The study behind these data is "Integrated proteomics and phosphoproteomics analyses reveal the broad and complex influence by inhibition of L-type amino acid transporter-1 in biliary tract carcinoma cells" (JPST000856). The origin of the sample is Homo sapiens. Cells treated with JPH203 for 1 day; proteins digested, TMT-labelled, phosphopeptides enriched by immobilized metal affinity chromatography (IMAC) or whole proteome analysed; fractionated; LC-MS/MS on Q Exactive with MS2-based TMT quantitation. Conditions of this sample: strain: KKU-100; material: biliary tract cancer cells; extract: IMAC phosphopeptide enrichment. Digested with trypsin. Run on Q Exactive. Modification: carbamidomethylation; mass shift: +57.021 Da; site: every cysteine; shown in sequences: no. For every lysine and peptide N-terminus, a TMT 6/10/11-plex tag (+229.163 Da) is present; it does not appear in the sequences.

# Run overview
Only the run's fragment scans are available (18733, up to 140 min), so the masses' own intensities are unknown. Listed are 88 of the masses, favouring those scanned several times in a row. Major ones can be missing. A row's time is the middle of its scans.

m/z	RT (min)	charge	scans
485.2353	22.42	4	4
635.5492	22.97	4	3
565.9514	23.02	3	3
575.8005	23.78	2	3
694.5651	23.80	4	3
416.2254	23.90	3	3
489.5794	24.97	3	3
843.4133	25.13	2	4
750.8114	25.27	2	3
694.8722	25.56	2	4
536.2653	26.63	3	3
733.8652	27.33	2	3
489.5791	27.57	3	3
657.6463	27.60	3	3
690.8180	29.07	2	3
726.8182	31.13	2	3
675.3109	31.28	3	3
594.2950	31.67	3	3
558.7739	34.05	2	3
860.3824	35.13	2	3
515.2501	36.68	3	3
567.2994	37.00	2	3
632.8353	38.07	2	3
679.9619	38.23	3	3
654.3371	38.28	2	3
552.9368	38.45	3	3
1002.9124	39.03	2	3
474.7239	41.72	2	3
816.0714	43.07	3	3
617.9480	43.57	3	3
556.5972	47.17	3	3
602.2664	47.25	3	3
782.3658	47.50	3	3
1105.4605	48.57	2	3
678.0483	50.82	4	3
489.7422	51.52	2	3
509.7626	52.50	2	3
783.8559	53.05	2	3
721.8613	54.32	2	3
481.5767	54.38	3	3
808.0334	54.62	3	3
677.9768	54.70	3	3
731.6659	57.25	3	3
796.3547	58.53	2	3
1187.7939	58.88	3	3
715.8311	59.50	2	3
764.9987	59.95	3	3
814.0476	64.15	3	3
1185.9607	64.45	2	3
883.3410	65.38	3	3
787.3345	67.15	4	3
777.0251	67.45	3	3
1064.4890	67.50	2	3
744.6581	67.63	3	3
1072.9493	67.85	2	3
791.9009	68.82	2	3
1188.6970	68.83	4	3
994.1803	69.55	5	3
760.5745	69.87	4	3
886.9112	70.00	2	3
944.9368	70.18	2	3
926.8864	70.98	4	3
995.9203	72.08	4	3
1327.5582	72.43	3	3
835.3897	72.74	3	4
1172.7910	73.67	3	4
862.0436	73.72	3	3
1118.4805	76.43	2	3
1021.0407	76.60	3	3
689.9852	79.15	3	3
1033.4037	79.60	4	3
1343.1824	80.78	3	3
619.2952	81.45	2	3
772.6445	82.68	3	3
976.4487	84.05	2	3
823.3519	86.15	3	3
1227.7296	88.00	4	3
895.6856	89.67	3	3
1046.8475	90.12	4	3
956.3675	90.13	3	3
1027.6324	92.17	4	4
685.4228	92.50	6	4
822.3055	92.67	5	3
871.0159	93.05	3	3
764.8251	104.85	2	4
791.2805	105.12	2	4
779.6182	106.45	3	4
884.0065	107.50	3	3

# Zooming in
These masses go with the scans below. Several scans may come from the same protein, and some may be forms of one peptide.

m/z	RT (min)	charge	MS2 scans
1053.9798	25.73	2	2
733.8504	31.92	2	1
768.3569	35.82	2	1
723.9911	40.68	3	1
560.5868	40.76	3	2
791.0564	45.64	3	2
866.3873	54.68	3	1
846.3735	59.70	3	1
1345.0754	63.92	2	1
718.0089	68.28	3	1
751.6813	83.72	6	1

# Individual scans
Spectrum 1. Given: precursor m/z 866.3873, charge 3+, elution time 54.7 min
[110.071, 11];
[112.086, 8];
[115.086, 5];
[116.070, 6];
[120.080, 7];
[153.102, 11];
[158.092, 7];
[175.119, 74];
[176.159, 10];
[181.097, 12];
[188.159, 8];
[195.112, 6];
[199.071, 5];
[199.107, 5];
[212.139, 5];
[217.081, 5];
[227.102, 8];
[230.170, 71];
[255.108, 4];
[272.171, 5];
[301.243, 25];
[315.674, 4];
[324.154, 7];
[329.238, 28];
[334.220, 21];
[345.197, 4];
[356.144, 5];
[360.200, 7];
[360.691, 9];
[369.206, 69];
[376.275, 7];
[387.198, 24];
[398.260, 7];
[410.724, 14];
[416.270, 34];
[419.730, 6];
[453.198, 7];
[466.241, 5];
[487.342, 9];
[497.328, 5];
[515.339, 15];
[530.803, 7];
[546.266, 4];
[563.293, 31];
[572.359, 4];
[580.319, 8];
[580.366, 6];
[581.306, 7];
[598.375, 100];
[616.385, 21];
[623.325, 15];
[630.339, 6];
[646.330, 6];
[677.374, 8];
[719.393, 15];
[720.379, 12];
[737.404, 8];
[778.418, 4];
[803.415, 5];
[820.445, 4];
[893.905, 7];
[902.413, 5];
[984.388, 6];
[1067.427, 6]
Proposed peptide: VSVTPPEES[Phospho]QNSDT[Phospho]PPRPDR
ID confidence: unlikely, 35%
Other candidates: VSVTPPEESQNS[Phospho]DT[Phospho]PPRPDR - unlikely, 35%; VSVT[Phospho]PPEESQNSDT[Phospho]PPRPDR - unlikely, 20%
Localization is not certain.
Ions assigned for the leading candidate: {"b4-H2O+": 598.375, "y1+": 175.119, "intact tag": 230.170, "y6++": 369.206, "b2+": 416.270, "int PPRPD": 563.293, "b1+": 329.238, "a1+": 301.243, "y3+": 387.198, "b4+": 616.385, "y5-NH3+": 623.325, "b3+": 515.339, "y6-H2O+": 719.393, "y7-H3PO4++": 410.724, "y6-NH3+": 720.379, "int TP-H2O": 181.097, "a3+": 487.342, "y6-NH3++": 360.691, "immonium R-NH3": 112.086, "y6+": 737.404, "int PE": 227.102, "int PPEE": 453.198, "y6-H2O++": 360.200, "int PPE": 324.154, "b2-H2O+": 398.260, "y1-NH3+": 158.092, "int PP": 195.112, "int PEE": 356.144, "int PRPD": 466.241, "int TP": 199.107, "b3-H2O+": 497.328, "y7-H3PO4+": 820.445}

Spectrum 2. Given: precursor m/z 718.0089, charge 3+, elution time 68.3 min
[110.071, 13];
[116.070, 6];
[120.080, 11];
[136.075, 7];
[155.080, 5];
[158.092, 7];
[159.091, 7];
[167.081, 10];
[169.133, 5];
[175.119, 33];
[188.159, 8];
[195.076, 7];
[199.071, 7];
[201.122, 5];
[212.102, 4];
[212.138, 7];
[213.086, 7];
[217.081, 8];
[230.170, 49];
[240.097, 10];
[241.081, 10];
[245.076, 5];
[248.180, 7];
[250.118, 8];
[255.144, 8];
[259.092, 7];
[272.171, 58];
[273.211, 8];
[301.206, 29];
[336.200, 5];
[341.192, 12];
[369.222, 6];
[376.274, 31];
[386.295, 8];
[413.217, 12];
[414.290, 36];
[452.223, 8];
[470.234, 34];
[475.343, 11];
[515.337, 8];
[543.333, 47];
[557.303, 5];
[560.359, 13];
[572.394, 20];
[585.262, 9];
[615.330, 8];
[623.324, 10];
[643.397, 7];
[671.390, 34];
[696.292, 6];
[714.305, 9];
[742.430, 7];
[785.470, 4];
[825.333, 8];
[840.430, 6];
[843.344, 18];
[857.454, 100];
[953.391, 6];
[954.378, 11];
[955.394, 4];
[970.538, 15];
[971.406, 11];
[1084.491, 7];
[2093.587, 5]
Proposed peptide: AIEQADLLQEEDES[Phospho]PR
ID confidence: confident, 99%
Ions assigned: {"b6+": 857.454, "y2+": 272.171, "intact tag": 230.170, "b3+": 543.333, "b2+": 414.290, "y4-H3PO4+": 470.234, "b4+": 671.390, "y1+": 175.119, "b1+": 301.206, "y7-H3PO4+": 843.344, "b7+": 970.538, "y3-H3PO4+": 341.192, "y8-H3PO4+": 971.406, "int EE-H2O": 241.081, "y6-H3PO4+": 714.305, "y5-H3PO4+": 585.262, "a3+": 515.337, "y2-NH3+": 255.144, "int ED-CO": 217.081, "a1+": 273.211, "a2+": 386.295, "b5+": 742.430, "y1-NH3+": 158.092, "y9-H3PO4+": 1084.491, "int EE": 259.092, "a4+": 643.397, "b6-NH3+": 840.430, "int ED": 245.076}

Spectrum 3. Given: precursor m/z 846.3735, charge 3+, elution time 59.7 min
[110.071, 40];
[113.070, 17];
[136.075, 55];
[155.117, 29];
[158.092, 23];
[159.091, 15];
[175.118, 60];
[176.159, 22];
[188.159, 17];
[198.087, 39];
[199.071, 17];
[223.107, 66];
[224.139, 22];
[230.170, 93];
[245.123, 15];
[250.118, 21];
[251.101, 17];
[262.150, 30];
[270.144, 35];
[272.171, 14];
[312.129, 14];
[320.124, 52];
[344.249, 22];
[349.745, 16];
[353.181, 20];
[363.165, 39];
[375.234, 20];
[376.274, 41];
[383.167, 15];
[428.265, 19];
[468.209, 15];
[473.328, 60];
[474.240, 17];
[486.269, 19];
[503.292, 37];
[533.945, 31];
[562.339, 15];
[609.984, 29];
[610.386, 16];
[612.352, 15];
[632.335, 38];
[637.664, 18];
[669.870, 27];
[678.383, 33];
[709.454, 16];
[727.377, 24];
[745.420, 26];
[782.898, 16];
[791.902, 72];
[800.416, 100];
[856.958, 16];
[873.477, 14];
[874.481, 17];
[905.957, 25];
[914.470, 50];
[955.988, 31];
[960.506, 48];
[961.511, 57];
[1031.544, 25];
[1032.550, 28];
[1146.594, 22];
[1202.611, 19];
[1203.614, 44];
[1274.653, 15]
Proposed peptide: unidentified

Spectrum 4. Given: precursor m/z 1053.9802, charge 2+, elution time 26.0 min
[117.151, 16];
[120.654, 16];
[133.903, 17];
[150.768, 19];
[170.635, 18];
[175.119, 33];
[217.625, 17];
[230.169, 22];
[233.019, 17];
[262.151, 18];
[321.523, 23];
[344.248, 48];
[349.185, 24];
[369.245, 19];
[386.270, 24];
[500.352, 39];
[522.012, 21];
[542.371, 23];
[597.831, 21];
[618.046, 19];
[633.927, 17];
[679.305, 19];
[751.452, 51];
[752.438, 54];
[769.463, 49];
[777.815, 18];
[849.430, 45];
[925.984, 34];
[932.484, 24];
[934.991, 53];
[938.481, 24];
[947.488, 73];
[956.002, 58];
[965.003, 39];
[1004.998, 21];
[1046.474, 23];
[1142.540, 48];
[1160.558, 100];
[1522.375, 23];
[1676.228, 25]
Proposed peptide: RRS[Phospho]AS[Phospho]PPPATSSSSSSR
ID confidence: unlikely, 30%
Other candidates: RRSAS[Phospho]PPPATSSSS[Phospho]SSR - unlikely, 15%; RRSAS[Phospho]PPPATSSS[Phospho]SSSR - unlikely, 5%; RRS[Phospho]ASPPPATSSSS[Phospho]SSR - unlikely, 5%
Localization is not certain.
Ions assigned for the leading candidate: {"y12+": 1160.558, "y12-H2O+": 1142.540, "b5-H3PO4+": 849.430, "y1+": 175.119, "y3+": 349.185, "b1+": 386.270, "y11-NH3+": 1046.474, "b2+": 542.371, "intact tag": 230.169, "p-H3PO4++": 1004.998, "y7-H2O+": 679.305, "y2+": 262.151}

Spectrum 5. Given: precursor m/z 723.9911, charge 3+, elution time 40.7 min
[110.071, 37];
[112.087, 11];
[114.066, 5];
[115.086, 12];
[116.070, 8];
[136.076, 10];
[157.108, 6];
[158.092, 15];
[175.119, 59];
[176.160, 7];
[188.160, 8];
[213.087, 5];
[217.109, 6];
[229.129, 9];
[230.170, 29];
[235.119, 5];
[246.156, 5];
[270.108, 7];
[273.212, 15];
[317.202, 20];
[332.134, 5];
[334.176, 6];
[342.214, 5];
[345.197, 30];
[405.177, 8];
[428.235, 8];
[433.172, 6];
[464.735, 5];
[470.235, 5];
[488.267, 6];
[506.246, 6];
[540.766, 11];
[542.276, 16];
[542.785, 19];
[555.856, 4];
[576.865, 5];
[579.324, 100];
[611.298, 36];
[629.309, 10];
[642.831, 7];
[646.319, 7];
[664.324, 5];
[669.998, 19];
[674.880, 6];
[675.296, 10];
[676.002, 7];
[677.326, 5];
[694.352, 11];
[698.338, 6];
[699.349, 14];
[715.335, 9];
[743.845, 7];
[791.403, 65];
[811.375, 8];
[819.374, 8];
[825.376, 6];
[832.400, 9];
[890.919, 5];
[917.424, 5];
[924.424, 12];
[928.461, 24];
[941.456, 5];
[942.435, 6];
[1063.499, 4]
Proposed peptide: DM[Oxidation]NS[Phospho]PTDRHPDGYLAR
ID confidence: confident, 99%
Ions assigned: {"y5+": 579.324, "y7+": 791.403, "y1+": 175.119, "immonium H": 110.071, "b1+": 345.197, "intact tag": 230.170, "y8+": 928.461, "a1+": 317.202, "y9++": 542.785, "b3-CH4SO+": 542.276, "y1-NH3+": 158.092, "y12++": 699.349, "immonium R-NH3": 112.087, "y6+": 694.352, "b4-H3PO4+": 675.296, "immonium Y": 136.076, "y2-NH3+": 229.129, "b2-CH4SO+": 428.235, "int PDG": 270.108, "y1-H2O+": 157.108, "int PDGY": 433.172, "int GYL": 334.176, "int DRHP": 506.246, "int PD": 213.087, "y6-NH3+": 677.326, "y2+": 246.156, "int HP": 235.119, "y8++": 464.735, "y3-NH3+": 342.214, "int PTDR": 470.235}

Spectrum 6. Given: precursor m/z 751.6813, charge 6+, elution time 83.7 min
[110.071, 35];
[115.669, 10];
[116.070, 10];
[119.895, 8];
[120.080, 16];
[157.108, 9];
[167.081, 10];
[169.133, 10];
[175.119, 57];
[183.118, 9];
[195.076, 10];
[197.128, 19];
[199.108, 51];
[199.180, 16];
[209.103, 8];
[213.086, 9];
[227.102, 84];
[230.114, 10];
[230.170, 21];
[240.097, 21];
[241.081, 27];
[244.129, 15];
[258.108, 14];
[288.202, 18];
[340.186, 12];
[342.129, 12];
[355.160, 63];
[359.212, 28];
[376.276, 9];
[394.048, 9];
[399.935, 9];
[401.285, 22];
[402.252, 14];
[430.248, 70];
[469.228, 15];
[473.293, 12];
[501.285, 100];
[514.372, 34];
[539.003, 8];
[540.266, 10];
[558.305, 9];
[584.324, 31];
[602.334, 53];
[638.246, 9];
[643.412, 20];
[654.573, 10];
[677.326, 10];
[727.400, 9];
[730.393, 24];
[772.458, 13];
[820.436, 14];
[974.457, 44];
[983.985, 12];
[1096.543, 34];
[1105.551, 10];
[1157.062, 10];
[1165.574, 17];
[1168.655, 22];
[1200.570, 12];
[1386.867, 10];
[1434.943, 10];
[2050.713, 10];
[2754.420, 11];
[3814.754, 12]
Proposed peptide: EAATQEDPEQLPELEAHGVS[Phospho]ES[Phospho]EGEERPVAEEEILLR
ID confidence: probable, 90%
Ions assigned: {"b3+": 501.285, "int PE": 227.102, "b2+": 430.248, "int PEQ": 355.160, "y1+": 175.119, "b4+": 602.334, "int PE-CO": 199.108, "b7+": 974.457, "immonium H": 110.071, "y4+": 514.372, "b4-H2O+": 584.324, "b1+": 359.212, "b5+": 730.393, "y10+": 1168.655, "y3+": 401.285, "intact tag": 230.170, "int QE-H2O": 240.097, "y5+": 643.412, "int PV": 197.128, "y2+": 288.202, "int AAT": 244.129, "int PELE": 469.228, "a2+": 402.252, "y14++": 820.436, "int QE": 258.108, "y6+": 772.458, "a3+": 473.293, "int LPE": 340.186, "y17-H3PO4++": 983.985, "int EDP": 342.129, "int PV-CO": 169.133, "int PELEA": 540.266, "int TQ": 230.114, "int PELEAH": 677.326, "y12++": 727.400, "y1-H2O+": 157.108, "int DP": 213.086, "int AH": 209.103}

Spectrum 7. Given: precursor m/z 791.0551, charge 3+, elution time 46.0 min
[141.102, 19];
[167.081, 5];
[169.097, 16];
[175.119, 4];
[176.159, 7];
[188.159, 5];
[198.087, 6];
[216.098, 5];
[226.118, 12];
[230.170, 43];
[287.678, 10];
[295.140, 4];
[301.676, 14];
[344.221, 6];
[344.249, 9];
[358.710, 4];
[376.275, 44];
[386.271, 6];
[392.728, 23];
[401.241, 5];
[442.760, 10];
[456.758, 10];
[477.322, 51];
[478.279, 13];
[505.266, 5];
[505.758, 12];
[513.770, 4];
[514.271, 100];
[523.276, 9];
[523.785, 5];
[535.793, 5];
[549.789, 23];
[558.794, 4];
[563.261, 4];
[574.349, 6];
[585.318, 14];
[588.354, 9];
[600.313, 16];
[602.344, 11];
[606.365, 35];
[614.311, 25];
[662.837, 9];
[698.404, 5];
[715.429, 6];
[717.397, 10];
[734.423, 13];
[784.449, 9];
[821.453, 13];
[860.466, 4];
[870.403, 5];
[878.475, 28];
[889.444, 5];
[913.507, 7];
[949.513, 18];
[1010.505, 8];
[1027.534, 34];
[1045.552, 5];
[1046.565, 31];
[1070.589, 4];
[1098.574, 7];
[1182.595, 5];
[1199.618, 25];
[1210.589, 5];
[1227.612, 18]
Proposed peptide: RSELS[Phospho]QDAEPAGSQETK
ID confidence: confident, 99%
Ions assigned: {"b7-H3PO4++": 514.271, "y2+": 477.322, "y1+": 376.275, "intact tag": 230.170, "y3+": 606.365, "b7-H3PO4+": 1027.534, "y8+": 1046.565, "y6+": 878.475, "b9-H3PO4++": 614.311, "b8-H3PO4++": 549.789, "b5-H3PO4++": 392.728, "int PA-CO": 141.102, "y7+": 949.513, "b9-H3PO4+": 1227.612, "int PA": 169.097, "b3-NH3+": 585.318, "b3++": 301.676, "y4+": 734.423, "y5+": 821.453, "int PAG": 226.118, "b3+": 602.344, "y4-NH3+": 717.397, "b6-H3PO4++": 456.758, "y3-H2O+": 588.354, "b5-H3PO4+": 784.449, "b10-H3PO4++": 662.837, "b8-H3PO4+": 1098.574, "b1+": 386.271, "int SQ-H2O": 198.087, "b4+": 715.429, "a3+": 574.349, "int SQ": 216.098, "b4-NH3+": 698.404, "y8++": 523.785, "b7++": 563.261, "y6-H2O+": 860.466, "y4-H2O++": 358.710}

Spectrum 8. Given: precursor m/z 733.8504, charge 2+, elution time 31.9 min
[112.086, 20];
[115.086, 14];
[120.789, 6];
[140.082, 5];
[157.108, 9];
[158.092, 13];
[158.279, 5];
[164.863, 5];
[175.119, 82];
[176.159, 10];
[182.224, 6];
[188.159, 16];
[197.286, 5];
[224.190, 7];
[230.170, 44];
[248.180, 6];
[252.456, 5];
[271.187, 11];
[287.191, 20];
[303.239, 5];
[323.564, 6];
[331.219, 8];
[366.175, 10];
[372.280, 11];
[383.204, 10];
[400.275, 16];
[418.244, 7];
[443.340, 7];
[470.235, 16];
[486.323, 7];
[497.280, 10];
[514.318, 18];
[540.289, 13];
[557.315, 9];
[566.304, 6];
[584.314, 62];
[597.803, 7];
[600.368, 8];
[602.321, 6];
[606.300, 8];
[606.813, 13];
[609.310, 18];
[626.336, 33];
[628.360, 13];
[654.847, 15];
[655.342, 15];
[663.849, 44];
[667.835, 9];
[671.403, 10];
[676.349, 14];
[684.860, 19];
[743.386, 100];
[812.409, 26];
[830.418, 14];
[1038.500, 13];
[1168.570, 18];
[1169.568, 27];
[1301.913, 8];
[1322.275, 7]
Proposed peptide: GLNNDS[Phospho]PERR
ID confidence: confident, 99%
Ions assigned: {"b5+": 743.386, "y1+": 175.119, "intact tag": 230.170, "y5-H3PO4+": 626.336, "b6-H3PO4+": 812.409, "b1+": 287.191, "immonium R-NH3": 112.086, "p-H3PO4++": 684.860, "b3+": 514.318, "b2+": 400.275, "y1-NH3+": 158.092, "b4+": 628.360, "b8-H3PO4+": 1038.500, "y4-NH3+": 540.289, "a2+": 372.280, "int PER": 383.204, "y1-H2O+": 157.108, "y4+": 557.315, "y2+": 331.219, "a4+": 600.368, "b9-H3PO4++": 597.803, "a3+": 486.323}

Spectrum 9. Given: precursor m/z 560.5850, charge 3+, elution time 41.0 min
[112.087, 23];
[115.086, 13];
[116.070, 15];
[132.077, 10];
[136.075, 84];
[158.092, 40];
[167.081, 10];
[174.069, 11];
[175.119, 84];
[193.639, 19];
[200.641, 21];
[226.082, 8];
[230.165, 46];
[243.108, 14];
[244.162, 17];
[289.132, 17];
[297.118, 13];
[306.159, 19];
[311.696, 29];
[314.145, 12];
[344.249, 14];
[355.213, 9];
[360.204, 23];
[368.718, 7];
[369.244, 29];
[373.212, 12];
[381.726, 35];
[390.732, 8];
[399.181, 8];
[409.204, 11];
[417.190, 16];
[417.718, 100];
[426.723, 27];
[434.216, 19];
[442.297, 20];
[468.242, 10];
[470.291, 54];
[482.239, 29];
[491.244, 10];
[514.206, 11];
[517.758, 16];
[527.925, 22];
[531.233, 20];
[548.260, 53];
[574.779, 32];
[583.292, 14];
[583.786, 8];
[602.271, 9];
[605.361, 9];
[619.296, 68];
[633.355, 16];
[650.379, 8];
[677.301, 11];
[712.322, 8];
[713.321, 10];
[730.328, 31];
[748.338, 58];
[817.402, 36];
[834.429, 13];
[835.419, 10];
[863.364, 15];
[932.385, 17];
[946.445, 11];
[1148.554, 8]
Proposed peptide: RTYS[Phospho]DEANQMR
ID confidence: confident, 99%
Ions assigned: {"b5-H3PO4++": 417.718, "y1+": 175.119, "immonium Y": 136.075, "y5+": 619.296, "y6+": 748.338, "b2-NH3+": 470.291, "y4+": 548.260, "y1-NH3+": 158.092, "b8-H3PO4++": 574.779, "y6-H2O+": 730.328, "b6-H3PO4++": 482.239, "b4-H3PO4++": 360.204, "immonium R-NH3": 112.087, "p-H3PO4+++": 527.925, "b6++": 531.233, "b1++": 193.639, "y2+": 306.159, "y3+": 434.216, "b2++": 244.162, "y8-H3PO4+": 932.385, "y2-NH3+": 289.132, "b3-NH3+": 633.355, "b7-H3PO4++": 517.758, "y3-NH3+": 417.190, "y7+": 863.364, "int NQ": 243.108, "b5-H3PO4+": 834.429, "int ANQ": 314.145, "y5-NH3+": 602.271, "b8-H3PO4+": 1148.554, "b3+": 650.379}

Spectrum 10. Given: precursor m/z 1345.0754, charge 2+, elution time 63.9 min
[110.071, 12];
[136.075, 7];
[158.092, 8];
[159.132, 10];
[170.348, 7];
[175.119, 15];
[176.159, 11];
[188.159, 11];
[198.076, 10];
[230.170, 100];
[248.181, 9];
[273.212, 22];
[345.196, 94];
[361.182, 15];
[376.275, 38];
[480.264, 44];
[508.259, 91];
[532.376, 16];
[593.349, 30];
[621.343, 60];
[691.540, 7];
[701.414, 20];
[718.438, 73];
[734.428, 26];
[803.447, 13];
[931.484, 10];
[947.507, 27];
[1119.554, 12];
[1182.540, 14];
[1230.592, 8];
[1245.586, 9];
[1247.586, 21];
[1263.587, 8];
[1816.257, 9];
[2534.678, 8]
Proposed peptide: DYLLS[Phospho]ES[Phospho]EDEGDNDGERK
ID confidence: confident, 99%
Ions assigned: {"intact tag": 230.170, "b1+": 345.196, "b2+": 508.259, "y4+": 718.438, "b3+": 621.343, "a2+": 480.264, "y1+": 376.275, "a3+": 593.349, "y6+": 947.507, "b4+": 734.428, "y4-NH3+": 701.414, "y2+": 532.376, "b5-H3PO4+": 803.447, "y8+": 1119.554, "y9-H2O+": 1230.592, "immonium Y": 136.075}

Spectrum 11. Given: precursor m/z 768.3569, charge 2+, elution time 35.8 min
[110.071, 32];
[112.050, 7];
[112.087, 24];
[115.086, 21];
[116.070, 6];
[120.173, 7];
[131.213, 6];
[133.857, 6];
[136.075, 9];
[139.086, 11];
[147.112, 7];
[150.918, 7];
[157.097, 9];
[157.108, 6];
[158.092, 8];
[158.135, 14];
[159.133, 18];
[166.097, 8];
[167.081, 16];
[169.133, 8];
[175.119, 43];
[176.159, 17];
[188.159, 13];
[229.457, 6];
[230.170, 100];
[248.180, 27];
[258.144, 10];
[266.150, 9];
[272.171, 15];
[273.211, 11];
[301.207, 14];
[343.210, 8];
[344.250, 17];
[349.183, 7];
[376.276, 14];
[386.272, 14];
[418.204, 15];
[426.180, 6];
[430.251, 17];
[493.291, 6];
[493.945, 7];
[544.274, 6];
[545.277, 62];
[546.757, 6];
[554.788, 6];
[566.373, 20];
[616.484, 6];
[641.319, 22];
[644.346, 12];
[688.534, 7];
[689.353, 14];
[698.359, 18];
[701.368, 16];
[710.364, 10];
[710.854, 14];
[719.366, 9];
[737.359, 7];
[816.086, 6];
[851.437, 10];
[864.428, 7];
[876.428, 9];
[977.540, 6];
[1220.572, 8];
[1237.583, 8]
Proposed peptide: AEDVGYRS[Phospho]SSR
ID confidence: likely, 80%
Other candidates: AEDVGYRSSS[Phospho]R - unlikely, 15%
Localization is not certain.
Ions assigned for the leading candidate: {"intact tag": 230.170, "b3+": 545.277, "y1+": 175.119, "immonium R-NH3": 112.087, "b2+": 430.251, "b5+": 701.368, "y4-H3PO4+": 418.204, "b1+": 301.207, "b4+": 644.346, "a1+": 273.211, "p-H3PO4++": 719.366, "immonium Y": 136.075, "y1-NH3+": 158.092, "y3+": 349.183, "b6+": 864.428, "y1-H2O+": 157.108}

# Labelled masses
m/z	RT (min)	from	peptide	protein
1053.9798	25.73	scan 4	RRS[Phospho]AS[Phospho]PPPATSSSSSSR (only a guess)	SCAF1, if the peptide is right
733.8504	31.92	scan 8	GLNNDS[Phospho]PERR	SRGAP1
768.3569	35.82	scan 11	AEDVGYRS[Phospho]SSR (site uncertain)	UTP14A
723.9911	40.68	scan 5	DM[Oxidation]NS[Phospho]PTDRHPDGYLAR	SRGAP1
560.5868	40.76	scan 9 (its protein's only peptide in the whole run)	RTYS[Phospho]DEANQMR	RAB11FIP5 (rests on one peptide)
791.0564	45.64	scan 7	RSELS[Phospho]QDAEPAGSQETK	UTP14A
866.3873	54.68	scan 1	VSVTPPEES[Phospho]QNSDT[Phospho]PPRPDR (site uncertain)	PTPN12
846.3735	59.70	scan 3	unknown	-
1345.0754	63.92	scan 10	DYLLS[Phospho]ES[Phospho]EDEGDNDGERK	UTP14A
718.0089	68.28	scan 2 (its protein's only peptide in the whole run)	AIEQADLLQEEDES[Phospho]PR	AP1S1 (rests on one peptide)
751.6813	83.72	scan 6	EAATQEDPEQLPELEAHGVS[Phospho]ES[Phospho]EGEERPVAEEEILLR	UTP14A

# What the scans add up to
- Scans 5 and 8: 2 peptides of SLIT-ROBO Rho GTPase-activating protein 1 (SRGAP1, Q7Z6B7). These scans cover residues 832-847 and 901-910 of its 1085 residues.
- Scans 6, 7, 10 and 11: 4 peptides of U3 small nucleolar RNA-associated protein 14 homolog A (UTP14A, Q9BVJ6). These scans cover residues 25-42, 386-422, 433-449 and 734-744 of its 771 residues.